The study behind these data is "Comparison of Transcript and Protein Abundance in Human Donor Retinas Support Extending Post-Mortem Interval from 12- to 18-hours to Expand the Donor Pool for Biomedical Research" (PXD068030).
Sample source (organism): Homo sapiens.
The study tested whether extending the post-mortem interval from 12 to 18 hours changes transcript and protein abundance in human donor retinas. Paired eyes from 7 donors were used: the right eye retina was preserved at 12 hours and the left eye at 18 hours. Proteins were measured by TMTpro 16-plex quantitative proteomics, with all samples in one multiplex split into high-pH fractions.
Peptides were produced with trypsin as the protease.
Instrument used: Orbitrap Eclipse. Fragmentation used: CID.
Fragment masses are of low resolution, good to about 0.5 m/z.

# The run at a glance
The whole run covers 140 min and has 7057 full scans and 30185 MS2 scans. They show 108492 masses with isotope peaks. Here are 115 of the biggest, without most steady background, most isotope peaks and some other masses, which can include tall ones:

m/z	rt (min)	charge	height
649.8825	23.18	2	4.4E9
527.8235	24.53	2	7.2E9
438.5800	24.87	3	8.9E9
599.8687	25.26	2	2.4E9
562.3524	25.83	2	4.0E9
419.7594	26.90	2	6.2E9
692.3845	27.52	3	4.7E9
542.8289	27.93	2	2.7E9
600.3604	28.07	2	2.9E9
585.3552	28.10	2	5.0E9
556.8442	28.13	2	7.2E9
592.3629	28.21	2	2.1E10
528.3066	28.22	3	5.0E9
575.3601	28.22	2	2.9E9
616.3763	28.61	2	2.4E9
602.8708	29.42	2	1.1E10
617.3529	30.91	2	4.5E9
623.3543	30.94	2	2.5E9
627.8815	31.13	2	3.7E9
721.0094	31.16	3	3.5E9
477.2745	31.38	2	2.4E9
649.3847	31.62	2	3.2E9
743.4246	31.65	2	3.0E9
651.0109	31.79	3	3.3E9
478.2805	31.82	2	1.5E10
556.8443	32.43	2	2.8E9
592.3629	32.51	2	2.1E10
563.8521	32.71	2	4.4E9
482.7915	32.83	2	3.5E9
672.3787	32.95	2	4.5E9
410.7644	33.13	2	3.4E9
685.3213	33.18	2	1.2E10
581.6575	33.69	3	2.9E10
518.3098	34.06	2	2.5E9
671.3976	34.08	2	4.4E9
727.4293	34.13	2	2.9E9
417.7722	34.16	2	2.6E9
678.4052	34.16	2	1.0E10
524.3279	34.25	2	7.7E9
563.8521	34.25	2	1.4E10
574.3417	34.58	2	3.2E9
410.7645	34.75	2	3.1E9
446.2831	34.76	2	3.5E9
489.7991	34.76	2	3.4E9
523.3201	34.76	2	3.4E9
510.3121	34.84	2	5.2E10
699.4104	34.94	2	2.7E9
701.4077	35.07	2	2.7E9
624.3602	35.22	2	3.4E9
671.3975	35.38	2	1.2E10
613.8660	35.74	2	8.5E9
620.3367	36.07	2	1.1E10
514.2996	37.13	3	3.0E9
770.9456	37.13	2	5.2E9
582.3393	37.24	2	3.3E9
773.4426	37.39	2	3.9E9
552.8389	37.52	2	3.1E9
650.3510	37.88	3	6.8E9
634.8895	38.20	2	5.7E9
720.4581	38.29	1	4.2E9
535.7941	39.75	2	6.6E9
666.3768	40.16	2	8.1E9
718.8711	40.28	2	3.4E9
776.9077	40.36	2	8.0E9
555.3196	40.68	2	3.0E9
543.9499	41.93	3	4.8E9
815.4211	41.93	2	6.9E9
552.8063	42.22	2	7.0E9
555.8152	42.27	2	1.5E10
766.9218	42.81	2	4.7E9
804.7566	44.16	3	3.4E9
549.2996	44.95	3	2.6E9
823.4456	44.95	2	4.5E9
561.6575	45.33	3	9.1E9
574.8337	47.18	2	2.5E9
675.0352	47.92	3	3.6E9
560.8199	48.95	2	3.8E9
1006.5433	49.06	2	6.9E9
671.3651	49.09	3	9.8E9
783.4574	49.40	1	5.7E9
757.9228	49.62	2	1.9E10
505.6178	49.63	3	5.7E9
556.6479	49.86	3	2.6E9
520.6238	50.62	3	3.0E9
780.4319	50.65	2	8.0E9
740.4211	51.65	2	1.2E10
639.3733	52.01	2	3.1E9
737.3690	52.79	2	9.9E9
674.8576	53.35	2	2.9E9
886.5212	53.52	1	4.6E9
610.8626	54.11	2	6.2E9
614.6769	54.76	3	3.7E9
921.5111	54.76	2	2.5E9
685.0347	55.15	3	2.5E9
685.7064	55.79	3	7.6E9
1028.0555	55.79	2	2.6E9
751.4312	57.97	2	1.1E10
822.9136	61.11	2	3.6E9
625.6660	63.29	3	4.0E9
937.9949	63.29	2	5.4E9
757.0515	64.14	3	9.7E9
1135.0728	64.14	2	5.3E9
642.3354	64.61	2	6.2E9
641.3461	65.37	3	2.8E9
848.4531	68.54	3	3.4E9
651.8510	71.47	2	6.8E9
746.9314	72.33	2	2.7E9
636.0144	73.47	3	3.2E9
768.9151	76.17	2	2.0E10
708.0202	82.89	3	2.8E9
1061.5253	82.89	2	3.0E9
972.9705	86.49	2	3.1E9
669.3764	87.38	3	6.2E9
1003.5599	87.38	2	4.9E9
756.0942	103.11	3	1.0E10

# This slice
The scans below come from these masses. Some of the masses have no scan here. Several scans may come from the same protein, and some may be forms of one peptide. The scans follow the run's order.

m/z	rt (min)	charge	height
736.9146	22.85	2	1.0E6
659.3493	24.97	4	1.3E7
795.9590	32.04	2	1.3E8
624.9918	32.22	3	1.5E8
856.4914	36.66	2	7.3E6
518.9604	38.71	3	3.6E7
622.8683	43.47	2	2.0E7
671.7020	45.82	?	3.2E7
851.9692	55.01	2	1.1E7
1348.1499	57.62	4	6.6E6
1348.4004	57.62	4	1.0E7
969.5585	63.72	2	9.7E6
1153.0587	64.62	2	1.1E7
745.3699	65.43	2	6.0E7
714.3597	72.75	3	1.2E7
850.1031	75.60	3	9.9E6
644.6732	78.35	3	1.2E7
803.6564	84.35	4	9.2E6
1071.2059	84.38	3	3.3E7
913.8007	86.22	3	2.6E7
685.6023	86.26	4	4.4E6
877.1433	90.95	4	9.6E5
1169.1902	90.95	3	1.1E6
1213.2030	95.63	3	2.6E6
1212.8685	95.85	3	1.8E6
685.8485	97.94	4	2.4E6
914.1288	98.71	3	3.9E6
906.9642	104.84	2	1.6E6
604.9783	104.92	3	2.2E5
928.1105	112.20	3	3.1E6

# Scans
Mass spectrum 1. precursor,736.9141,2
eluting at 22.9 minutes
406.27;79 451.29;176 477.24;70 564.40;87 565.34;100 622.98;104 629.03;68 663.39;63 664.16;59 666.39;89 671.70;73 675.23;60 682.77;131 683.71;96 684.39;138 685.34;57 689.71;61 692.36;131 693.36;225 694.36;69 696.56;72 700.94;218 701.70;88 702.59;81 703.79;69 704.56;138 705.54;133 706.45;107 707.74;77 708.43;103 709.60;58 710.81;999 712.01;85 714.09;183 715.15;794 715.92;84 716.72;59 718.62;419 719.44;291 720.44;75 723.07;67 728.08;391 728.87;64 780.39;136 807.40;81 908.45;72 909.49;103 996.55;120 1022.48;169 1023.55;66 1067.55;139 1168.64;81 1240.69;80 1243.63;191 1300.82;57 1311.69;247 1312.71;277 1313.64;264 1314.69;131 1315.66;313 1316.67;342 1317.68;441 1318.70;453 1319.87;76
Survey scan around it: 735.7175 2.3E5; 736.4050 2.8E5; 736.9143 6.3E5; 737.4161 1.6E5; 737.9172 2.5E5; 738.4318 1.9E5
Peaks accounted for:
y1 +K[TMTpro]: 451.29
y2 +N: 565.34
y3 +T: 666.39
y4 +N: 780.39
y5 +E: 909.49
y6 +S: 996.55
y7 +A: 1067.55
b1 +[TMTpro]-T: 406.27
b2 +A: 477.24
b3 +S: 564.40
b4 +E: 693.36
b5 +N: 807.40
b6 +T: 908.45
b7 +N: 1022.48
b4-H2O: 675.23
p-H2O 2+: 728.08
b4 isotope: 694.36
b7 isotope: 1023.55
Peptide call: [TMTpro]-TASENTNK[TMTpro]
Probability: 99%

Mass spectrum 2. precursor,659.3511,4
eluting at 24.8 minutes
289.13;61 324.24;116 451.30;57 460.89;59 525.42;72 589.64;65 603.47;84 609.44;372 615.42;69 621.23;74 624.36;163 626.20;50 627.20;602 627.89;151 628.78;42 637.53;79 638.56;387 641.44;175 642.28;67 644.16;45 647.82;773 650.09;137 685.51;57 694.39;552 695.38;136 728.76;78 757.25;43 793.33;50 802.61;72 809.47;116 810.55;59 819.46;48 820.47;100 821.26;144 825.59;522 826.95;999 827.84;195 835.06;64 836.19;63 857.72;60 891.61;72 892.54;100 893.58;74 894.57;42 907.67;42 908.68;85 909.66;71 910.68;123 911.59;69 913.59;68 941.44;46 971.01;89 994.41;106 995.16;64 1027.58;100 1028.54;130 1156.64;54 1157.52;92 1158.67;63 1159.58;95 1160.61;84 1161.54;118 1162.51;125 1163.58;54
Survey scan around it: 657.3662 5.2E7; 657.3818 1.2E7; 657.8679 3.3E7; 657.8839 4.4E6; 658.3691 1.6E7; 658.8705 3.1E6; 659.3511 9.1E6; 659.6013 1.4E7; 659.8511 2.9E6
Peaks accounted for:
y1 +K[TMTpro]: 451.30
y3 +GE: 637.53
y4 +G: 694.39
y5 +N[Deamidated]: 809.47
y13 2+: 994.41
b3 2+ +[TMTpro]-RAD: 324.24
b6 2+ +SGE: 460.89
b7 2+ +E: 525.42
b11 3+: 609.44
b12 2+ +N[Deamidated]: 971.01
b12 3+: 647.82
a6: 892.54
y4 isotope: 695.38
y5 isotope: 810.55
Peptide call: [TMTpro]-RADSGEEENTK[TMTpro]N[Deamidated]GGEK[TMTpro]
Probability: 95%

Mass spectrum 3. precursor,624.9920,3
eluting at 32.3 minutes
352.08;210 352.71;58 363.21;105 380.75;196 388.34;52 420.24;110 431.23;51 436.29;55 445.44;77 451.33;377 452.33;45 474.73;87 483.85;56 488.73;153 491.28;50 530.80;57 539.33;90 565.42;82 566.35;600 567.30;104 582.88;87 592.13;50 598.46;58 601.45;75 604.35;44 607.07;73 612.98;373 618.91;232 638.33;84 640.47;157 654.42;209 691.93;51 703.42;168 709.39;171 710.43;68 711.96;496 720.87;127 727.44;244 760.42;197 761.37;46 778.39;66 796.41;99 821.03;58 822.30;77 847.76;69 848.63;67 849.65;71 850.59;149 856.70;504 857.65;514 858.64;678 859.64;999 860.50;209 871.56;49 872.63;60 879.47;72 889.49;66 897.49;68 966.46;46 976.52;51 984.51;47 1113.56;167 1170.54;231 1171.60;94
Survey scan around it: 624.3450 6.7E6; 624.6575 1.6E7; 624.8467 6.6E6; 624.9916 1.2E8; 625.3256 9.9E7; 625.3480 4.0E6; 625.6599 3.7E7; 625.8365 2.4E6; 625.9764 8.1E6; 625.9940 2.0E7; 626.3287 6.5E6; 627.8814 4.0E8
Peaks accounted for:
y1 +K[TMTpro]: 451.33
y2 +D: 566.35
y3 +H: 703.42
y4 +G: 760.42
y4 2+: 380.75
y5 +E: 889.49
y5 2+: 445.44
y6 +S: 976.52
y6 2+: 488.73
y7 2+ +T: 539.33
y8 2+ +S: 582.88
y10 2+ +FA: 691.93
y11 2+ +A: 727.44
b1 +[TMTpro]-D: 420.24
b2 +A: 491.28
b3 +F: 638.33
b4 +A: 709.39
b5 +S: 796.41
b6 +T: 897.49
b7 +S: 984.51
b8 +E: 1113.56
b9 +G: 1170.54
b10 2+ +H: 654.42
b11 2+ +D: 711.96
y5-H2O: 871.56
b5-H2O: 778.39
b6-H2O: 879.47
b7-H2O: 966.46
b7-H2O 2+: 483.85
y1 isotope: 452.33
y2 isotope: 567.30
b4 isotope: 710.43
y4 isotope: 761.37
b9 isotope: 1171.60
Peptide call: [TMTpro]-DAFASTSEGHDK[TMTpro]
Probability: 99%

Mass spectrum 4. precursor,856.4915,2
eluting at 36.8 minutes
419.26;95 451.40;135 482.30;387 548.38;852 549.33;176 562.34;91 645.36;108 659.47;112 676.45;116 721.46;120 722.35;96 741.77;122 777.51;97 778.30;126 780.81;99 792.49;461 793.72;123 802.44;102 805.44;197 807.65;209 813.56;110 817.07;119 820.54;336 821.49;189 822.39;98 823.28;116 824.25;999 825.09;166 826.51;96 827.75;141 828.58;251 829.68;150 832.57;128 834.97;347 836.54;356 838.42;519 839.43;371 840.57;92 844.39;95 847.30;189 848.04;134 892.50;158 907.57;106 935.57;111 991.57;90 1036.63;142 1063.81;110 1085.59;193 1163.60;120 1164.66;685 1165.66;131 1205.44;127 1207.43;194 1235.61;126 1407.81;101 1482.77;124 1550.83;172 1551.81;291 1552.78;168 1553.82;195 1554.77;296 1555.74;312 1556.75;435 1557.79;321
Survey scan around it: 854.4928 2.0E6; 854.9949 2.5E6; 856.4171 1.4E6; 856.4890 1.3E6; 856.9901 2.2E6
Peaks accounted for:
y1 +K[TMTpro]: 451.40
y2 +P: 548.38
y3 +Q: 676.45
y4 +E: 805.44
y5 +S: 892.50
y6 +V: 991.57
b4: 721.46
b5 +V: 820.54
b6 +S: 907.57
b7 +E: 1036.63
b8 +Q: 1164.66
b5-H2O: 802.44
y2 isotope: 549.33
b5 isotope: 821.49
b8 isotope: 1165.66
Peptide call: [TMTpro]-TVSEVSEQPK[TMTpro]
Probability: 99%

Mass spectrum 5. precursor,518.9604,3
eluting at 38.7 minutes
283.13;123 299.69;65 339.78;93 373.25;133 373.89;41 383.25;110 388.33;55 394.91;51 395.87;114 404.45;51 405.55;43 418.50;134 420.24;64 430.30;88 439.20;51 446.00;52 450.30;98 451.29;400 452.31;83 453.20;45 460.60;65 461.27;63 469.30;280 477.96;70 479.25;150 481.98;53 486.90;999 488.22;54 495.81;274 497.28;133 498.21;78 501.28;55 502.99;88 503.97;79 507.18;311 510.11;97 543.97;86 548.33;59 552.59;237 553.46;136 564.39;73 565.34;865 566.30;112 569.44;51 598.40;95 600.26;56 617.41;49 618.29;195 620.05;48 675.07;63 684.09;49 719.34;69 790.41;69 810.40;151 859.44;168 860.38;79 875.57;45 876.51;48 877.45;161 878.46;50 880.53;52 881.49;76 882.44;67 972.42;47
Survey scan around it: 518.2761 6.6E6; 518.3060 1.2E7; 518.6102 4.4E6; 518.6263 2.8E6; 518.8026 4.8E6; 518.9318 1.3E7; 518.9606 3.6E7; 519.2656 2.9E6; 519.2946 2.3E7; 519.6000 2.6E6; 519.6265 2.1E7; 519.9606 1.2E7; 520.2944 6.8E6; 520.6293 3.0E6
Peaks accounted for:
y1 +K[TMTpro]: 451.29
y2 +N: 565.34
y2 2+: 283.13
y3 2+ +I: 339.78
y4 2+ +S: 383.25
y6 2+ +TA: 469.30
y8 2+ +SL: 569.44
y9 2+ +T: 620.05
y10 2+ +Q: 684.09
b6: 618.29
b7 +T: 719.34
b8 +A: 790.41
b8 2+: 395.87
b9 +S: 877.45
b9 2+: 439.20
b10 2+ +I: 495.81
y2-NH3: 548.33
b5-NH3: 488.22
b6-H2O: 600.26
b9-H2O: 859.44
b9-H2O 2+: 430.30
b10-H2O 2+: 486.90
b11-H2O 2+: 543.97
y1 isotope: 452.31
y2 isotope: 566.30
b9 isotope: 878.46
Peptide call: TSQTSLTASINK[TMTpro]
Probability: 99%

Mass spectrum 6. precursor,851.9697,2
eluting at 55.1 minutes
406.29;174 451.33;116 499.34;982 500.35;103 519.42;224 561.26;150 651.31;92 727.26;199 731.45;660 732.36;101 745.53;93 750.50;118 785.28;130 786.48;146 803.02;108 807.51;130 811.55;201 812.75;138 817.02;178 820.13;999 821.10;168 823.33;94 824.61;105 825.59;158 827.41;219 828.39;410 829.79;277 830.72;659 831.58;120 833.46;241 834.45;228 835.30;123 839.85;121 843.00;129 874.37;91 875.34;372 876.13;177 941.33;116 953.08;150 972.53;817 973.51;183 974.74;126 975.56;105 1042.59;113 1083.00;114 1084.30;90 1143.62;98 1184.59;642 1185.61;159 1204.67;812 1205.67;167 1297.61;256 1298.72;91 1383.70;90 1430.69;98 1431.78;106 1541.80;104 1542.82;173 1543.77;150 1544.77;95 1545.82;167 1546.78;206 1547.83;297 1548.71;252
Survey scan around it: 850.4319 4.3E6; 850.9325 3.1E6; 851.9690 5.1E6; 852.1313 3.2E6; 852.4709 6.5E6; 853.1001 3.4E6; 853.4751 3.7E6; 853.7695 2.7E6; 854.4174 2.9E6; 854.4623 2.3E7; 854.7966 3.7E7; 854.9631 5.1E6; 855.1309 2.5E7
Peaks accounted for:
y5: 499.34
y8 +TLD: 828.39
y10 +GS: 972.53
y12 +PD: 1184.59
y13 +L: 1297.61
b1 +[TMTpro]-T: 406.29
b2 +L: 519.42
b4 +PD: 731.45
b6 +GS: 875.34
b9 +TLD: 1204.67
p-H2O 2+: 843.00
y5 isotope: 500.35
b4 isotope: 732.36
y10 isotope: 973.51
y12 isotope: 1185.61
b9 isotope: 1205.67
y13 isotope: 1298.72
Peptide call: [TMTpro]-TLPDGSTLDVGPAR
Probability: 70%

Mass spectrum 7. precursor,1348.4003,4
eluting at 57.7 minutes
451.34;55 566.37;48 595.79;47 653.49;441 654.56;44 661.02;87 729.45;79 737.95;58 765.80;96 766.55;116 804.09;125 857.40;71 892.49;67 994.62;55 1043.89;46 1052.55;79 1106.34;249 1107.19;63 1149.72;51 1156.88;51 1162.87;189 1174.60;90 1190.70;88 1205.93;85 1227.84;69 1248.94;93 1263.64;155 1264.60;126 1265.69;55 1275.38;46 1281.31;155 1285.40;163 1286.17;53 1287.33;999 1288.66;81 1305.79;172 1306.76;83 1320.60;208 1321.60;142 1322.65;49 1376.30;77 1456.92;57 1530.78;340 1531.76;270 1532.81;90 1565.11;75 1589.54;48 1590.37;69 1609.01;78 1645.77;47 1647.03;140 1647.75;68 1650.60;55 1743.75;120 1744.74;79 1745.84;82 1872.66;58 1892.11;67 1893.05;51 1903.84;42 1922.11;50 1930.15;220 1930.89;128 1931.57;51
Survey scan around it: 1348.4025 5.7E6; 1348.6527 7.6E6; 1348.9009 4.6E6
Peaks accounted for:
y1 +K[TMTpro]: 451.34
y2 +D: 566.37
y3 +Y: 729.45
y4 +Y: 892.49
y5 +C[Carbamidomethyl]: 1052.55
y7 +PN: 1263.64
y8 +G: 1320.60
y8 2+: 661.02
y10 +PL: 1530.78
y10 2+: 765.80
y11 +D: 1645.77
y13 +EE: 1903.84
y29 2+: 1892.11
b3 +[TMTpro]-QEK[TMTpro]: 994.62
b5 +PV: 1190.70
b5 2+: 595.79
b6 +N[Deamidated]: 1305.79
b6 2+: 653.49
b9 2+ +GED: 804.09
b12 2+ +K[TMTpro]GD: 1106.34
b13 2+ +S: 1149.72
b15 2+ +GV: 1227.84
b16 2+ +D: 1285.40
b19 2+ +TQN: 1456.92
b23 2+: 1650.60
b25 2+ +AD: 1743.75
b25 3+: 1162.87
b26 3+ +E: 1205.93
b27 2+ +E: 1872.66
b27 3+: 1248.94
b28 2+ +D: 1930.15
b6-NH3: 1288.66
b28 3+ or y20-H2O 2+: 1287.33
y7 isotope: 1264.60
b6 isotope: 1306.76
y8 isotope: 1321.60
y10 isotope: 1531.76
Peptide call: [TMTpro]-QEK[TMTpro]PVN[Deamidated]GEDK[TMTpro]GDSGVDTQNSEGNADEEDPLGPNC[Carbamidomethyl]YYDK[TMTpro] with an M+2 precursor
Probability: 90%

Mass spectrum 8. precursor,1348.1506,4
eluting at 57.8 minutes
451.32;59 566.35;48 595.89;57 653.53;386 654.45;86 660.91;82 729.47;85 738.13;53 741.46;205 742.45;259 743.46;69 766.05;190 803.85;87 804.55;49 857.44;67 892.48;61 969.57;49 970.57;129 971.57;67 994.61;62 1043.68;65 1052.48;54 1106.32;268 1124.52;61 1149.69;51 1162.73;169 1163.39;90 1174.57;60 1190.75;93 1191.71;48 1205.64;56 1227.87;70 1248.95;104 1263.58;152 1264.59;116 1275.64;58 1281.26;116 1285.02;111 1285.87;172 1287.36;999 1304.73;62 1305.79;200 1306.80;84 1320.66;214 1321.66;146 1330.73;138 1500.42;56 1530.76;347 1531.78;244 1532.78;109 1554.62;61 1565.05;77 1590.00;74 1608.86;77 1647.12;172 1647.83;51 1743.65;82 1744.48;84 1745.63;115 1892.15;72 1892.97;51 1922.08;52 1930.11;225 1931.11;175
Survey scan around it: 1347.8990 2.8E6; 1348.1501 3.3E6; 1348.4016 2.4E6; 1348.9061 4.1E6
Peaks accounted for:
y1 +K[TMTpro]: 451.32
y2 +D: 566.35
y3 +Y: 729.47
y4 +Y: 892.48
y5 +C[Carbamidomethyl]: 1052.48
y7 +PN: 1263.58
y8 +G: 1320.66
y8 2+: 660.91
y10 +PL: 1530.76
y10 2+: 766.05
y29 2+: 1892.15
b3 +[TMTpro]-QEK[TMTpro]: 994.61
b5 +PV: 1190.75
b5 2+: 595.89
b6 +N[Deamidated]: 1305.79
b6 2+: 653.53
b9 2+ +GED: 803.85
b12 2+ +K[TMTpro]GD: 1106.32
b15 2+ +SGV: 1227.87
b16 2+ +D: 1285.02
b20 2+: 1500.42
b21 2+ +E: 1565.05
b21 3+: 1043.68
b25 2+: 1743.65
b27 3+ +EE: 1248.95
b28 2+ +D: 1930.11
a5 or b25 3+: 1162.73
b28 3+ or y20-H2O 2+: 1287.36
b5 isotope: 1191.71
y7 isotope: 1264.59
b6 isotope: 1306.80
y8 isotope: 1321.66
y10 isotope: 1531.78
Peptide call: [TMTpro]-QEK[TMTpro]PVN[Deamidated]GEDK[TMTpro]GDSGVDTQNSEGNADEEDPLGPNC[Carbamidomethyl]YYDK[TMTpro] with an M+1 precursor
Probability: 85%

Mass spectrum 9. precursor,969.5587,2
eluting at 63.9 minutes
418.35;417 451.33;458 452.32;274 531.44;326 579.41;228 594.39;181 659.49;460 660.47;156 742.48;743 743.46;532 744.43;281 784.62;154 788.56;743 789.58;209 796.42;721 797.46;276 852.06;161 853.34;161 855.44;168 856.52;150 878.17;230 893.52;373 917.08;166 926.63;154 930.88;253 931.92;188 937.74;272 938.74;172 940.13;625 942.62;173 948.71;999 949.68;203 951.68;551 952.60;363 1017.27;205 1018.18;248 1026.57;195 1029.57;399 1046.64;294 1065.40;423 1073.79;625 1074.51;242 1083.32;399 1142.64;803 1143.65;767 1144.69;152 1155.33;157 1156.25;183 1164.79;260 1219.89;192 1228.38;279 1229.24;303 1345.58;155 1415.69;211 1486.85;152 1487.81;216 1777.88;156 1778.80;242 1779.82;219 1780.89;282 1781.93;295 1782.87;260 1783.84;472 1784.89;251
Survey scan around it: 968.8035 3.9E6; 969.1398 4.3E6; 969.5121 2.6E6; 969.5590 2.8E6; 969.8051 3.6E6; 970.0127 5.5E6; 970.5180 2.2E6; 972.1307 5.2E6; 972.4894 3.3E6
Peaks accounted for: none made
Peptide call: no confident match

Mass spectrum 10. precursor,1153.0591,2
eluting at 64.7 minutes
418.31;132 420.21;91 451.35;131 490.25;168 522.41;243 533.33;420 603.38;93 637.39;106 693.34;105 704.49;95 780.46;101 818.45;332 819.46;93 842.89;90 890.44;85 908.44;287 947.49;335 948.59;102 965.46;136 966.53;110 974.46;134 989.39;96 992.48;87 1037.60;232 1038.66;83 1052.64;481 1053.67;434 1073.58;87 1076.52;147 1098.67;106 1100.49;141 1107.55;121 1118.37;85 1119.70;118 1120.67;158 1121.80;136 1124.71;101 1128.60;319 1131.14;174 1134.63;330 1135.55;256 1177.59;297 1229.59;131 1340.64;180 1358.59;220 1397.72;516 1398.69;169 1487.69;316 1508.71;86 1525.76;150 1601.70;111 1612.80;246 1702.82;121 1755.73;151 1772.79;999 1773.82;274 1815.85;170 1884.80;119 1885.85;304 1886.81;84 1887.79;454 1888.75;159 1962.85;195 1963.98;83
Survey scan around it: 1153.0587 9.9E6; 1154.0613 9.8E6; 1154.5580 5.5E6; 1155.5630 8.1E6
Peaks accounted for:
y4: 490.25
y5 +I: 603.38
y6 +T: 704.49
y7 +N: 818.45
y8 +E: 947.49
y9 +E: 1076.52
y10 +T: 1177.59
y12 +GY: 1397.72
y13 +Q: 1525.76
y14 +S: 1612.80
y15 +C[Carbamidomethyl]: 1772.79
y16 +D: 1887.79
b1 +[TMTpro]-L: 418.31
b2 +D: 533.33
b3 +C[Carbamidomethyl]: 693.34
b4 +S: 780.46
b5 +Q: 908.44
b6 +G: 965.46
b7 +Y: 1128.60
b8 +T: 1229.59
b9 +E: 1358.59
b10 +E: 1487.69
b11 +N: 1601.70
b12 +T: 1702.82
b13 +I: 1815.85
b14 +F: 1962.85
y13-NH3: 1508.71
y15-NH3: 1755.73
b5-H2O: 890.44
a7: 1100.49
y11 or b9-H2O: 1340.64
y7 isotope: 819.46
y8 isotope: 948.59
y12 isotope: 1398.69
y15 isotope: 1773.82
y16 isotope: 1888.75
b14 isotope: 1963.98
Peptide call: [TMTpro]-LDC[Carbamidomethyl]SQGYTEENTIFAPR
Probability: 99%

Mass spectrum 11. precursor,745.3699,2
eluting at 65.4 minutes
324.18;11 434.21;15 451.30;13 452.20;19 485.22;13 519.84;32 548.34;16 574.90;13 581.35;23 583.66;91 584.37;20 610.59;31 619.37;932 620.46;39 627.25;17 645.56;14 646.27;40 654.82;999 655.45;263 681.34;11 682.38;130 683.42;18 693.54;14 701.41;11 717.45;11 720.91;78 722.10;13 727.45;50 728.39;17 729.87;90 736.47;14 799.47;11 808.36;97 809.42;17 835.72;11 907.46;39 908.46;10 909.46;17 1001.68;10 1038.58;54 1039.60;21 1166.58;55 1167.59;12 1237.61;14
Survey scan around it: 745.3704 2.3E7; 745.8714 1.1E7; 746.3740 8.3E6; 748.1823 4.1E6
Peaks accounted for:
y3 +AAY: 324.18
y4 +Q: 452.20
y7 +PQM: 808.36
b2 +[TMTpro]-EF: 581.35
b3 +T: 682.38
b5 +PQ: 907.46
b6 +M: 1038.58
b7 +Q: 1166.58
b8 +A: 1237.61
b3 isotope: 683.42
y7 isotope: 809.42
b5 isotope: 908.46
b6 isotope: 1039.60
b7 isotope: 1167.59
Peptide call: [TMTpro]-EFTPQMQAAY
Probability: 99%

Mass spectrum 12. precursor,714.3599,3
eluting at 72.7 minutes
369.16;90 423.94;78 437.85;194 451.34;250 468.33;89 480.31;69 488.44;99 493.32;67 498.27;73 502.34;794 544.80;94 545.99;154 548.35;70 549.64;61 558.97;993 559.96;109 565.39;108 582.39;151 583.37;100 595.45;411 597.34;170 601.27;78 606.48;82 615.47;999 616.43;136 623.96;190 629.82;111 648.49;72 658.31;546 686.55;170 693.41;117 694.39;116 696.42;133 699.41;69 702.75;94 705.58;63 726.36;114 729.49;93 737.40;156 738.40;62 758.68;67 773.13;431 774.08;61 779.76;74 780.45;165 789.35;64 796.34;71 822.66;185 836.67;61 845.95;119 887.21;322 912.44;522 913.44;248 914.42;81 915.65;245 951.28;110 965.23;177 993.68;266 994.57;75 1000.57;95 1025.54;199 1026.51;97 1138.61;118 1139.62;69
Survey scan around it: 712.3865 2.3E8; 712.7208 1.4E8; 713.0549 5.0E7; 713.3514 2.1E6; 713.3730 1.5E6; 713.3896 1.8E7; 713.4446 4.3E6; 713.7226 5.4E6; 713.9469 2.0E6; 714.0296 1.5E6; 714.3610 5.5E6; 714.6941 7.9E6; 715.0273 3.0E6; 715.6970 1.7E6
Peaks accounted for:
y4: 369.16
y5 +E: 498.27
y6 +V: 597.34
y7 +E: 726.36
y8 +W: 912.44
y9 +L: 1025.54
y10 +L: 1138.61
y12 2+ +HE: 702.75
b1 +[TMTpro]-Y: 468.33
b2 +P: 565.39
b4 +GD: 737.40
b5 2+ +H: 437.85
b6 2+ +E: 502.34
b8 2+ +LL: 615.47
b10 2+ +WE: 773.13
b11 2+ +V: 822.66
b12 2+ +E: 887.21
b13 2+ +G: 915.65
b14 2+ +V: 965.23
b15 2+ +G: 993.68
y5-H2O: 480.31
b8-H2O 2+: 606.48
b9-H2O 2+: 699.41
b7 2+ or y15 3+: 558.97
b4 isotope: 738.40
y8 isotope: 913.44
y9 isotope: 1026.51
y10 isotope: 1139.62
Peptide call: [TMTpro]-YPGDHELLWEVEGVGH
Probability: 99%

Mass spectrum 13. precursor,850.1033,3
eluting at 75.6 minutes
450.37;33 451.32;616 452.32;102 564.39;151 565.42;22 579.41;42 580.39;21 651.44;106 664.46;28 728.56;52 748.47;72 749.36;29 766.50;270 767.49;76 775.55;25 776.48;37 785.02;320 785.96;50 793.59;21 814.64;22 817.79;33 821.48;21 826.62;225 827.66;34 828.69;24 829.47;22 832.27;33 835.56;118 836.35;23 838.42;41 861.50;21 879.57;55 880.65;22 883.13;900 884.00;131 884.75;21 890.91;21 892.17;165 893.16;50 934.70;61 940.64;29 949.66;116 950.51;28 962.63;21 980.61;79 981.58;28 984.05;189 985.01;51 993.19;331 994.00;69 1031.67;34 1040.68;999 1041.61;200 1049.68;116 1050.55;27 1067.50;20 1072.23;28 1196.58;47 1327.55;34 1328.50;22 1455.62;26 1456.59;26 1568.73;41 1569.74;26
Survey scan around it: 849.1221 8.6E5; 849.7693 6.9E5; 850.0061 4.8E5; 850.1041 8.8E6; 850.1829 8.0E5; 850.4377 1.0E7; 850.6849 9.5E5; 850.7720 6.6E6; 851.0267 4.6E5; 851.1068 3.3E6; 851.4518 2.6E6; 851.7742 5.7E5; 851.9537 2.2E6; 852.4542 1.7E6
Peaks accounted for:
y1 +K[TMTpro]: 451.32
y2 +L: 564.39
y3 +S: 651.44
y4 +D: 766.50
y5 +I: 879.57
y16 2+: 1072.23
b7: 1067.50
b8 +E: 1196.58
b9 +M: 1327.55
b9 2+: 664.46
b10 +Q: 1455.62
b11 +L: 1568.73
b12 2+ +T: 835.56
b13 2+ +I: 892.17
b14 2+ +D: 949.66
b15 2+ +S: 993.19
b16 2+ +L: 1049.68
y5-H2O: 861.50
y6-H2O: 962.63
b12-H2O 2+: 826.62
b13-H2O 2+: 883.13
b15-H2O 2+: 984.05
b16-H2O 2+: 1040.68
b11 2+ or y11 2+: 785.02
y1 isotope: 452.32
y2 isotope: 565.42
y4 isotope: 767.49
y5 isotope: 880.65
b9 isotope: 1328.50
b10 isotope: 1456.59
b11 isotope: 1569.74
Peptide call: [TMTpro]-TEDN[Deamidated]QSSEMQLTIDSLK[TMTpro]
Probability: 45%
Next best: [TMTpro]-TEDNQ[Deamidated]SSEMQLTIDSLK[TMTpro], probability 40%

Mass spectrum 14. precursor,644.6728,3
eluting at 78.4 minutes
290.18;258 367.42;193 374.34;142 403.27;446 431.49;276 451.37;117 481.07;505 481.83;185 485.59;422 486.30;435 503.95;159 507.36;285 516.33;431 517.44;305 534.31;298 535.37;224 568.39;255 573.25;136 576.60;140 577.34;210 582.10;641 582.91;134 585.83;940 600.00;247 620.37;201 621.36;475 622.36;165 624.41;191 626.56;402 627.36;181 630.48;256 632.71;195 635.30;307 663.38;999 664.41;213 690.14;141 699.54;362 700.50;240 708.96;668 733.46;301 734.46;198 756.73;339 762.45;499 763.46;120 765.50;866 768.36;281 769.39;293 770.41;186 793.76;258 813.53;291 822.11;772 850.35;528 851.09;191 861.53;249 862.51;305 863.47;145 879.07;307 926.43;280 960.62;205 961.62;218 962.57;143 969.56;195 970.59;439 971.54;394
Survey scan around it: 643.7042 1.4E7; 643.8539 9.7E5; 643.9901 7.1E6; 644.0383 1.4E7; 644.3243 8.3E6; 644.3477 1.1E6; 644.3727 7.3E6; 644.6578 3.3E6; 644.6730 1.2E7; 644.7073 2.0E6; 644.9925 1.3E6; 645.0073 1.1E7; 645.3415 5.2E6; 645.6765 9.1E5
Peaks accounted for:
y2 +DR: 290.18
y3 +L: 403.27
y4 +L: 516.33
y5 +F: 663.38
y6 +V: 762.45
y8 2+ +SR[Deamidated]: 503.95
y9 2+ +E: 568.39
y10 2+ +E: 632.71
b5: 926.43
b6 2+ +S: 507.36
b7 2+ +R[Deamidated]: 585.83
b8 2+ +V: 635.30
b9 2+ +F: 708.96
b10 2+ +L: 765.50
b11 2+ +L: 822.11
y5 isotope: 664.41
y6 isotope: 763.46
Peptide call: [TMTpro]-FTDEESR[Deamidated]VFLLDR
Probability: 85%

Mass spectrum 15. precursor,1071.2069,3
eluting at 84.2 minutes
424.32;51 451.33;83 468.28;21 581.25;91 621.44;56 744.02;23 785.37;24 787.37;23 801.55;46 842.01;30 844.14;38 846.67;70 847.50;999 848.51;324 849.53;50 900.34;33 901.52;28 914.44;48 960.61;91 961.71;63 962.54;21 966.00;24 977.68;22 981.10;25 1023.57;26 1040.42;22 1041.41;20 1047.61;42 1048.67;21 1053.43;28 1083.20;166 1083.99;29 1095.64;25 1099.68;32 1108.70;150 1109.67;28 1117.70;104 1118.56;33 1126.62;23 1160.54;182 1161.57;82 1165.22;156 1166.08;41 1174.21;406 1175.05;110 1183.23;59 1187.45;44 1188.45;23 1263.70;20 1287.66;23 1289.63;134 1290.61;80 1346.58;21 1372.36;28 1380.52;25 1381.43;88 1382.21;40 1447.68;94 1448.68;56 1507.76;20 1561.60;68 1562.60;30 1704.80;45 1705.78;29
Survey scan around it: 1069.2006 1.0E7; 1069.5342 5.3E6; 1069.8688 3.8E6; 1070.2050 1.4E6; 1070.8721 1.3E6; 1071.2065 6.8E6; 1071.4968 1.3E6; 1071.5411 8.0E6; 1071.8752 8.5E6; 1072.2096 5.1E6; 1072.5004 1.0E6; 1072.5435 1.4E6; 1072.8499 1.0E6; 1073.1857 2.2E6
Peaks accounted for:
y1 +K[TMTpro]: 451.33
y3 +GL: 621.44
y5 +PE: 847.50
y5 2+: 424.32
y6 +L: 960.61
y7 +S: 1047.61
y9 +DT: 1263.70
y11 +DE: 1507.76
b4: 785.37
b5 +E: 914.44
b7 +FV: 1160.54
b8 +E: 1289.63
b9 +G: 1346.58
b10 +T: 1447.68
b13 +GSL: 1704.80
b17 2+: 1083.20
b18 2+ +S: 1126.62
b19 2+ +L: 1183.23
b23 2+: 1381.43
b12-H2O 2+: 787.37
b15-H2O 2+: 966.00
b16-H2O 2+: 1023.57
b18-H2O 2+: 1117.70
b19-H2O 2+: 1174.21
y5 isotope: 848.51
y6 isotope: 961.71
y7 isotope: 1048.67
b7 isotope: 1161.57
b8 isotope: 1290.61
b10 isotope: 1448.68
b13 isotope: 1705.78
Peptide call: [TMTpro]-STYEEFVEGTGSLDEDTSLPEGLK[TMTpro]
Probability: 99%

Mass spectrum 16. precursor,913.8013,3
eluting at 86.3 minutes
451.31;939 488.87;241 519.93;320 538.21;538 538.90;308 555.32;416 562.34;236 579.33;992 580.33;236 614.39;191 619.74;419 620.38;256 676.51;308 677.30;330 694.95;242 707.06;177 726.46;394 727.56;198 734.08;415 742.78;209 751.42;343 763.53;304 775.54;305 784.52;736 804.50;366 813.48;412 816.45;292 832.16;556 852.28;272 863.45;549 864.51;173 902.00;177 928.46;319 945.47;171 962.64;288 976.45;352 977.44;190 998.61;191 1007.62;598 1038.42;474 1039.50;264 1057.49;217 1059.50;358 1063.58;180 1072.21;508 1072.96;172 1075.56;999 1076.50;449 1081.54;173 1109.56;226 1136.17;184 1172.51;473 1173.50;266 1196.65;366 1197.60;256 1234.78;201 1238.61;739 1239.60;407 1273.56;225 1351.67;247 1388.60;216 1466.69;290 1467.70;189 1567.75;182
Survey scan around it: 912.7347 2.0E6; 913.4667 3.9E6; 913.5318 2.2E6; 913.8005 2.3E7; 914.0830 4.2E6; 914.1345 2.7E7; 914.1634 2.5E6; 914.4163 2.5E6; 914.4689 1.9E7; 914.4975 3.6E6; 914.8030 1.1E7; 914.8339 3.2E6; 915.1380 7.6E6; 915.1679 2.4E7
Peaks accounted for:
y1 +K[TMTpro]: 451.31
y2 +Y: 614.39
y4 +DS: 816.45
y5 +E: 945.47
y6 +N: 1059.50
y7 +L: 1172.51
y8 +T: 1273.56
y9 +D: 1388.60
y9 2+: 694.95
y10 2+ +L: 751.42
b7: 1038.42
b8 +A: 1109.56
b9 +E: 1238.61
b9 2+: 619.74
b10 +L: 1351.67
b10 2+: 676.51
b11 +D: 1466.69
b11 2+: 734.08
b12 +T: 1567.75
b12 2+: 784.52
b15 2+ +LNE: 962.64
b17 2+ +DS: 1063.58
b12-H2O 2+: 775.54
b18-H2O 2+: 1136.17
a8: 1081.54
b7 isotope: 1039.50
y7 isotope: 1173.50
b9 isotope: 1239.60
b11 isotope: 1467.70
Peptide call: [TMTpro]-TAFDDAIAELDTLNEDSYK[TMTpro]
Probability: 99%

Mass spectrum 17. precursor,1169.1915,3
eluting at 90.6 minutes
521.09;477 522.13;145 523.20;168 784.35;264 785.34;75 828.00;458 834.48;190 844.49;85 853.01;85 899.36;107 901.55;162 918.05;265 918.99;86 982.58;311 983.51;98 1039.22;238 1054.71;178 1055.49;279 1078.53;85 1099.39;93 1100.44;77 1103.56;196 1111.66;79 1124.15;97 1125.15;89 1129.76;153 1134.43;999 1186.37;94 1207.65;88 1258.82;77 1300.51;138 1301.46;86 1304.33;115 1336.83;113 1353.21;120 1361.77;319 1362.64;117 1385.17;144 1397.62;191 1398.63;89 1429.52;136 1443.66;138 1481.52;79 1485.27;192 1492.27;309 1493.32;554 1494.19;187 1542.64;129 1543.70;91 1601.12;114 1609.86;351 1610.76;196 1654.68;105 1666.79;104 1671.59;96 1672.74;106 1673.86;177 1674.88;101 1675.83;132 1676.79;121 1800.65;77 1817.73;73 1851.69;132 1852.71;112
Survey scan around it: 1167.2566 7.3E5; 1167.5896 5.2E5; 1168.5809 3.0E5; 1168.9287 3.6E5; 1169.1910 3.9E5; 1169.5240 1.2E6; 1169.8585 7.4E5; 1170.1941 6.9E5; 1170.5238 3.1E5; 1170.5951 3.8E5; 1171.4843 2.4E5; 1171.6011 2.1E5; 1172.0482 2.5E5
Peaks accounted for:
y6: 784.35
y7 +D: 899.36
y9 +AE: 1099.39
y10 +S: 1186.37
y11 +N: 1300.51
y12 +E: 1429.52
y13 +L: 1542.64
y14 +E: 1671.59
y15 +E: 1800.65
y22 2+: 1336.83
y25 2+ +PVD: 1492.27
b2 +[TMTpro]-AF: 523.20
b5 +PVD: 834.48
b7 +ML: 1078.53
b8 +E: 1207.65
b10 +NC[Carbamidomethyl]: 1481.52
b13 2+ +SHE: 918.05
b14 2+ +E: 982.58
b15 2+ +L: 1039.22
b16 2+ +E: 1103.56
b20 2+: 1304.33
b21 2+ +D: 1361.77
b25 2+: 1609.86
y14-NH3: 1654.68
y23-H2O 2+: 1385.17
b13-NH3: 1817.73
y6 isotope: 785.34
y9 isotope: 1100.44
y11 isotope: 1301.46
y13 isotope: 1543.70
y14 isotope: 1672.74
Peptide call: [TMTpro]-AFPVDMLENC[Carbamidomethyl]SHEELENSAEDYMSDLR
Probability: 99%

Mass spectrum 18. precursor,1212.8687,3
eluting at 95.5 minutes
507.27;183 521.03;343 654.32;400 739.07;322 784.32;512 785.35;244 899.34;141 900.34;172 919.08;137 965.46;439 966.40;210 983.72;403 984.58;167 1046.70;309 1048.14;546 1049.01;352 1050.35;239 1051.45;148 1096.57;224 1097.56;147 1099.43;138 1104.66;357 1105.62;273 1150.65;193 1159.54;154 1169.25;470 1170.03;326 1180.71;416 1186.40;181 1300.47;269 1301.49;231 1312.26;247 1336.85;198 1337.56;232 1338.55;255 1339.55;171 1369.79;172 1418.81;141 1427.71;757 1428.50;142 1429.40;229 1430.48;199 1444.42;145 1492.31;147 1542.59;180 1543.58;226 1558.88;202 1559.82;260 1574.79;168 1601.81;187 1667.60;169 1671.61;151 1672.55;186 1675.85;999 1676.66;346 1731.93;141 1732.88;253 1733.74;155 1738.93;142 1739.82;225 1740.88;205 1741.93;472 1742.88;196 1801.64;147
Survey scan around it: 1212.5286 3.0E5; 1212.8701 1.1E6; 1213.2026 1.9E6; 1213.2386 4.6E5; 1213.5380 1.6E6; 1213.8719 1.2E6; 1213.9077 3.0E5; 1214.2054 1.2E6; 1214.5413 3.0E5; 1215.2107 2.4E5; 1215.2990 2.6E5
Compared with scan 17, the neutral mass is about 131.03 Da heavier. Shared peaks include that scan's y9, y10, y11, y12, y13, y14, y22 2+ and y25 2+. Shifted by that mass, divided by the ion's charge: that scan's b2 to 654.32 (b3 here), b5 to 965.46 (b6 here), b8 to 1338.55 (b9 here), b13 2+ to 983.72 (b14 2+ here), b14 2+ to 1048.14 (b15 2+ here).
Peaks accounted for:
y6: 784.32
y7 +D: 899.34
y9 +AE: 1099.43
y10 +S: 1186.40
y11 +N: 1300.47
y12 +E: 1429.40
y13 +L: 1542.59
y14 +E: 1671.61
y22 2+: 1336.85
y25 2+ +PVD: 1492.31
b2 +[TMTpro]-MA: 507.27
b3 +F: 654.32
b6 +PVD: 965.46
b7 +M: 1096.57
b9 +LE: 1338.55
b13 2+: 919.08
b14 2+ +E: 983.72
b15 2+ +E: 1048.14
b16 2+ +L: 1104.66
b17 2+ +E: 1169.25
b21 2+: 1369.79
b27 2+: 1731.93
y6 isotope: 785.35
b6 isotope: 966.40
b7 isotope: 1097.56
y11 isotope: 1301.49
b9 isotope: 1339.55
y12 isotope: 1430.48
y14 isotope: 1672.55
Peptide call: [TMTpro]-MAFPVDMLENC[Carbamidomethyl]SHEELENSAEDYMSDLR
Probability: 99%

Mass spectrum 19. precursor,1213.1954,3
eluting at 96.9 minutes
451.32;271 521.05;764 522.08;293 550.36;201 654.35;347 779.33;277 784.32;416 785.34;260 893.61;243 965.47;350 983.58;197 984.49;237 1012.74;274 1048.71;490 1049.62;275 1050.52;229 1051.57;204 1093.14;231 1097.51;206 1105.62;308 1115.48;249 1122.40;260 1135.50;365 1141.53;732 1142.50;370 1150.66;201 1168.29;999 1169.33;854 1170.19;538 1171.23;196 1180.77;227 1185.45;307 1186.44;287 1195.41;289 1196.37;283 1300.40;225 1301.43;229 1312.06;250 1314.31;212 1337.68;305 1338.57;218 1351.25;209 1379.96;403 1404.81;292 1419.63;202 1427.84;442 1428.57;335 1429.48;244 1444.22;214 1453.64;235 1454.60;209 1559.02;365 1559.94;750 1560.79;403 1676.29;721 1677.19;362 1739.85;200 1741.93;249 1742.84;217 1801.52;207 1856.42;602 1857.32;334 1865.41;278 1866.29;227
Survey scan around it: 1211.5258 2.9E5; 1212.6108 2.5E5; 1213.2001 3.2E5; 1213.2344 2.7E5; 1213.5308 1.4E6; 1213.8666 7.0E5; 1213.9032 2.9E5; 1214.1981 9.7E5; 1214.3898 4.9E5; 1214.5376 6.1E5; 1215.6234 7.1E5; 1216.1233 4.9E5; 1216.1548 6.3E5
Relative to scan 18, the neutral mass is about 0.98 Da heavier. Recurring here: scan 18's b3, b6, y6 and y11.
Peaks accounted for:
y6: 784.32
y9 2+ +AED: 550.36
y11 +NS: 1300.40
y17 2+: 1012.74
y18 2+ +C[Carbamidomethyl]: 1093.14
y19 2+ +N[Deamidated]: 1150.66
y24 2+: 1444.22
b3 +[TMTpro]-MAF: 654.35
b6 +PVD: 965.47
b10: 1453.64
b15 2+: 1048.71
b22 2+: 1427.84
y6 isotope: 785.34
y11 isotope: 1301.43
b10 isotope: 1454.60
Peptide call: [TMTpro]-MAFPVDMLEN[Deamidated]C[Carbamidomethyl]SHEELENSAEDYMSDLR
Probability: 85%

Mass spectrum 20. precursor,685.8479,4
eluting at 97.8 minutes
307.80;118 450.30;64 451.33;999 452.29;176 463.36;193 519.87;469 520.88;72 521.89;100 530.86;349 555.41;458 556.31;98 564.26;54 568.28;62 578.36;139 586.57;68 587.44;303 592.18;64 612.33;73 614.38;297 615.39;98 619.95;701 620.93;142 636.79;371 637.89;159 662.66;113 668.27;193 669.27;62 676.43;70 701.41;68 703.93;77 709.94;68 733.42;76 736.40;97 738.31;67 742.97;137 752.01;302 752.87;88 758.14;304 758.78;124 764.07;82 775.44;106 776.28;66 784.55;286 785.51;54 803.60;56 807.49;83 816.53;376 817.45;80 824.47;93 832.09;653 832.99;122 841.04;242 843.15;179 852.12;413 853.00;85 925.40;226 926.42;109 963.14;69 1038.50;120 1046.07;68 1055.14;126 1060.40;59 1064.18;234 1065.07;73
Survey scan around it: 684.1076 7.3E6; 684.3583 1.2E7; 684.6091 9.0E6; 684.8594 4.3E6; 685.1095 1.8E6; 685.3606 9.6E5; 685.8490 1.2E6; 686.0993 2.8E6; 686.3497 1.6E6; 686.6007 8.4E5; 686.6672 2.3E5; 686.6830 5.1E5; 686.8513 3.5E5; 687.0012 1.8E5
Compared with scan 16, this peptide measures about 0.98 Da heavier. Shared peaks include scan 16's b7, b9 2+, b10 2+, b12 2+, y1 and y2.
Peaks accounted for:
y1 +K[TMTpro]: 451.33
y2 +Y: 614.38
y2 2+: 307.80
y3 +S: 701.41
y6 +N[Deamidated]ED: 1060.40
y6 2+: 530.86
y7 2+ +L: 587.44
y10 2+ +LDT: 752.01
y12 2+ +AE: 852.12
b6: 925.40
b7 +I: 1038.50
b8 2+ +A: 555.41
b9 2+ +E: 619.95
b10 2+ +L: 676.43
b12 2+ +DT: 784.55
b13 2+ +L: 841.04
b15 2+ +N[Deamidated]E: 963.14
b17 2+ +DS: 1064.18
y12-H2O 2+: 843.15
b12-H2O 2+: 775.44
b13-H2O 2+: 832.09
b17-H2O 2+: 1055.14
y4 or y11 2+: 816.53
y1 isotope: 452.29
y2 isotope: 615.39
b6 isotope: 926.42
Peptide call: [TMTpro]-TAFDDAIAELDTLN[Deamidated]EDSYK[TMTpro]
Probability: 95%

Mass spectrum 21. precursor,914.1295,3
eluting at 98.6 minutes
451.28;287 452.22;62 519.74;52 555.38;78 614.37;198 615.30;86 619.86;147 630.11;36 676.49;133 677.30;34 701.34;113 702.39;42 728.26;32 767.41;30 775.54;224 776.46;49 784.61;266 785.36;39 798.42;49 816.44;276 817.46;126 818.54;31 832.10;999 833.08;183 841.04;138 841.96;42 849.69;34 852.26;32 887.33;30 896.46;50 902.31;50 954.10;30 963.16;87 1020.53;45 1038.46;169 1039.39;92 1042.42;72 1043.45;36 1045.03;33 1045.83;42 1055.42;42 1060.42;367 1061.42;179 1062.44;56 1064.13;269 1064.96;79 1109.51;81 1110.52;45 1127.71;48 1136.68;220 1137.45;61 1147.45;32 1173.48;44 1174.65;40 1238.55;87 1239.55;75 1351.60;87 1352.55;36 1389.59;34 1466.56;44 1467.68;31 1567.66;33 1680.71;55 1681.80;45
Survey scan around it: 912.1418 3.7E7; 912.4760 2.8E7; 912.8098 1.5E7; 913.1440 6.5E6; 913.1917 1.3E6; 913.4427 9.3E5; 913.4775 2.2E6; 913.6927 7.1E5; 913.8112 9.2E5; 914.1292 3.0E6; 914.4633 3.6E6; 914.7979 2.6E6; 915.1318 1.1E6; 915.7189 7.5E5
Same neutral mass as scan 20, at another charge. Recurring here: scan 20's b12 2+, b13 2+, b15 2+, b17 2+, y1, y2, y3 and y6.
Peaks accounted for:
y1 +K[TMTpro]: 451.28
y2 +Y: 614.37
y3 +S: 701.34
y6 +N[Deamidated]ED: 1060.42
y7 +L: 1173.48
y9 +DT: 1389.59
b7: 1038.46
b8 +A: 1109.51
b9 +E: 1238.55
b9 2+: 619.86
b10 +L: 1351.60
b10 2+: 676.49
b11 +D: 1466.56
b12 +T: 1567.66
b12 2+: 784.61
b13 +L: 1680.71
b13 2+: 841.04
b15 2+ +N[Deamidated]E: 963.16
b17 2+ +DS: 1064.13
y4-H2O: 798.42
y6-H2O: 1042.42
b12-H2O 2+: 775.54
b13-H2O 2+: 832.10
b18-H2O 2+: 1136.68
y4 or y11 2+: 816.44
y1 isotope: 452.22
y2 isotope: 615.30
y3 isotope: 702.39
b7 isotope: 1039.39
y6 isotope: 1061.42
b8 isotope: 1110.52
y7 isotope: 1174.65
b9 isotope: 1239.55
b10 isotope: 1352.55
b11 isotope: 1467.68
b13 isotope: 1681.80
Peptide call: [TMTpro]-TAFDDAIAELDTLN[Deamidated]EDSYK[TMTpro]
Probability: 95%

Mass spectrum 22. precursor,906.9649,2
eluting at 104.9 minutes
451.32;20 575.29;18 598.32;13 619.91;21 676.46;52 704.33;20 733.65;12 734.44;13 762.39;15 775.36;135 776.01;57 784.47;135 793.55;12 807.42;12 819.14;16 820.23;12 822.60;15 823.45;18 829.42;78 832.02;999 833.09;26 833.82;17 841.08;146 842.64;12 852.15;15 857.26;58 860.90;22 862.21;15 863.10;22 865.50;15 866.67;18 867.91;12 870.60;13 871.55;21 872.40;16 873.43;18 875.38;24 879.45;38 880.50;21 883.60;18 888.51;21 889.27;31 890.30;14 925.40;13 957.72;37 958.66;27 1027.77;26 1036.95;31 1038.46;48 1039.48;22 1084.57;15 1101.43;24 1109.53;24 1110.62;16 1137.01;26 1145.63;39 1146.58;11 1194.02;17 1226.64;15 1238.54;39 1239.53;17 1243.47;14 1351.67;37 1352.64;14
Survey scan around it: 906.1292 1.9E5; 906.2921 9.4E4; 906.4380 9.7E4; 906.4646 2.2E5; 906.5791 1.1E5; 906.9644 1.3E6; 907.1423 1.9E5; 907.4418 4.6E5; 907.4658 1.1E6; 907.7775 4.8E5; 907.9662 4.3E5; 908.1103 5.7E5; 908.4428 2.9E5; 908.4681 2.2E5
Compared with scan 16, this peptide measures about 926.47 Da lighter. The peaks in common include scan 16's b7, b8, b9 and b10.
Peaks accounted for:
y6: 704.33
y7 +A: 775.36
y8 +I: 888.51
b7: 1038.46
b8 +A: 1109.53
b9 +E: 1238.54
b10 +L: 1351.67
b7 isotope: 1039.48
b8 isotope: 1110.62
b9 isotope: 1239.53
b10 isotope: 1352.64
Peptide call: [TMTpro]-TAFDDAIAELDTLN
Probability: 85%

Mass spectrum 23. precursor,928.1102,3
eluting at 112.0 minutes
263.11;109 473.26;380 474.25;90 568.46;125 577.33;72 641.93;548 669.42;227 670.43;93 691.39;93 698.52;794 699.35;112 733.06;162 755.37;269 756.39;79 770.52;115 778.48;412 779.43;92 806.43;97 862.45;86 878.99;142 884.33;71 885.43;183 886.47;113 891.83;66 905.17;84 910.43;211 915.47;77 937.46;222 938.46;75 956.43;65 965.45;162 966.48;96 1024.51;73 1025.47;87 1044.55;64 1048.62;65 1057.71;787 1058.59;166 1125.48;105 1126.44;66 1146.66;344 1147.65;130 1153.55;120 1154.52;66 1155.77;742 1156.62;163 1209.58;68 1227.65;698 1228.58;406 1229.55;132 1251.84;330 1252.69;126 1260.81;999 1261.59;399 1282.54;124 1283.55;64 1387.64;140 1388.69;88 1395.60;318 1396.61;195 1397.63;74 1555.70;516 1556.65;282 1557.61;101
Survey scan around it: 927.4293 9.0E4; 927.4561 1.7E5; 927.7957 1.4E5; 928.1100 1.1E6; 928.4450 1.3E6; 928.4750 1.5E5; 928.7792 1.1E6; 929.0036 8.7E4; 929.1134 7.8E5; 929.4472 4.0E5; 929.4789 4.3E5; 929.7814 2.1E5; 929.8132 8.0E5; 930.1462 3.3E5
Peaks accounted for:
y2 +PF: 263.11
y4 +PL: 473.26
y6 +PV: 669.42
y7 +T: 770.52
y8 +D: 885.43
y9 +A: 956.43
y12 +PSS: 1227.65
y13 +C[Carbamidomethyl]: 1387.64
b4: 691.39
b5 +D: 806.43
b6 +M: 937.46
b7 +S: 1024.51
b8 +E: 1153.55
b8 2+: 577.33
b9 +E: 1282.54
b9 2+: 641.93
b10 +L: 1395.60
b10 2+: 698.52
b11 +C[Carbamidomethyl]: 1555.70
b11 2+: 778.48
b17 2+: 1057.71
b19 2+ +PV: 1155.77
b21 2+ +PL: 1260.81
y10-H2O: 1025.47
y12-H2O: 1209.58
b14-H2O 2+: 905.17
b17-H2O 2+: 1048.62
b19-H2O 2+: 1146.66
b21-H2O 2+: 1251.84
y4 isotope: 474.25
y6 isotope: 670.43
y8 isotope: 886.47
b8 isotope: 1154.52
y12 isotope: 1228.58
b9 isotope: 1283.55
y13 isotope: 1388.69
b10 isotope: 1396.61
b11 isotope: 1556.65
Peptide call: [TMTpro]-DSLADMSEELC[Carbamidomethyl]PSSADTPVPLPF
Probability: 99%

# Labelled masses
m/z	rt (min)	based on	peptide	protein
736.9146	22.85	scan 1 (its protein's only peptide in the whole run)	[TMTpro]-TASENTNK[TMTpro]	UACA (rests on one peptide)
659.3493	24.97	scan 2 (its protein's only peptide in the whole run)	[TMTpro]-RADSGEEENTK[TMTpro]N[Deamidated]GGEK[TMTpro]	PBDC1 (rests on one peptide)
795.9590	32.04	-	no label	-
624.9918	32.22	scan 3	[TMTpro]-DAFASTSEGHDK[TMTpro]	FAM169A
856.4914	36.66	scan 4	[TMTpro]-TVSEVSEQPK[TMTpro]	GPATCH8
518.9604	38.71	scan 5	TSQTSLTASINK[TMTpro]	FAM169A
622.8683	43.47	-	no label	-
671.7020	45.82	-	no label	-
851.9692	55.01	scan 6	[TMTpro]-TLPDGSTLDVGPAR (uncertain)	ACTR1B, if the peptide is right
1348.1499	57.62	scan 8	[TMTpro]-QEK[TMTpro]PVN[Deamidated]GEDK[TMTpro]GDSGVDTQNSEGNADEEDPLGPNC[Carbamidomethyl]YYDK[TMTpro] with an M+1 precursor	LSM14A
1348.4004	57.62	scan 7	[TMTpro]-QEK[TMTpro]PVN[Deamidated]GEDK[TMTpro]GDSGVDTQNSEGNADEEDPLGPNC[Carbamidomethyl]YYDK[TMTpro] with an M+2 precursor	LSM14A
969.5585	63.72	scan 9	no label	-
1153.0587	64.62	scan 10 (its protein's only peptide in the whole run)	[TMTpro]-LDC[Carbamidomethyl]SQGYTEENTIFAPR	PBDC1 (rests on one peptide)
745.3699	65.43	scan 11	[TMTpro]-EFTPQMQAAY	HBD (or a close relative)
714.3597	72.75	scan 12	[TMTpro]-YPGDHELLWEVEGVGH	FAM169A
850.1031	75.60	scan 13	[TMTpro]-TEDN[Deamidated]QSSEMQLTIDSLK[TMTpro] (site uncertain)	FAM169A
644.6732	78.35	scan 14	[TMTpro]-FTDEESR[Deamidated]VFLLDR	BCLAF1
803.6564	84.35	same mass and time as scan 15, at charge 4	[TMTpro]-STYEEFVEGTGSLDEDTSLPEGLK[TMTpro]	AFG3L2
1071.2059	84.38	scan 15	[TMTpro]-STYEEFVEGTGSLDEDTSLPEGLK[TMTpro]	AFG3L2
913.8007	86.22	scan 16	[TMTpro]-TAFDDAIAELDTLNEDSYK[TMTpro]	YWHAG
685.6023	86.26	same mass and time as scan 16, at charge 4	[TMTpro]-TAFDDAIAELDTLNEDSYK[TMTpro]	YWHAG
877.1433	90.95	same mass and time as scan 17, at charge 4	[TMTpro]-AFPVDMLENC[Carbamidomethyl]SHEELENSAEDYMSDLR	FAM169A
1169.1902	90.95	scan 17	[TMTpro]-AFPVDMLENC[Carbamidomethyl]SHEELENSAEDYMSDLR	FAM169A
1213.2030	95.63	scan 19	[TMTpro]-MAFPVDMLEN[Deamidated]C[Carbamidomethyl]SHEELENSAEDYMSDLR	FAM169A
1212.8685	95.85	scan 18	[TMTpro]-MAFPVDMLENC[Carbamidomethyl]SHEELENSAEDYMSDLR	FAM169A
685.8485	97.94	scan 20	[TMTpro]-TAFDDAIAELDTLN[Deamidated]EDSYK[TMTpro]	YWHAG
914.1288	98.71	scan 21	[TMTpro]-TAFDDAIAELDTLN[Deamidated]EDSYK[TMTpro]	YWHAG
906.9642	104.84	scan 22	[TMTpro]-TAFDDAIAELDTLN	YWHAG
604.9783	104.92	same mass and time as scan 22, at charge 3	[TMTpro]-TAFDDAIAELDTLN	YWHAG
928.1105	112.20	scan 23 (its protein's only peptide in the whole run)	[TMTpro]-DSLADMSEELC[Carbamidomethyl]PSSADTPVPLPF	HECTD3 (rests on one peptide)

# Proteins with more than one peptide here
- Scans 2 and 10: 2 peptides of Protein PBDC1 (PBDC1, Q9BVG4). These scans cover residues 123-139 and 178-193 of its 233 residues.
- Scans 3, 5, 12, 13, 17, 18 and 19: 6 peptides of Soluble lamin-associated protein of 75 kDa (FAM169A, Q9Y6X4). These scans cover residues 1-28, 232-247, 293-321 and 357-368 of its 670 residues.
- Scans 16, 20, 21 and 22: 2 peptides of 14-3-3 protein gamma (YWHAG, P61981). These scans cover residues 199-217 of its 247 residues.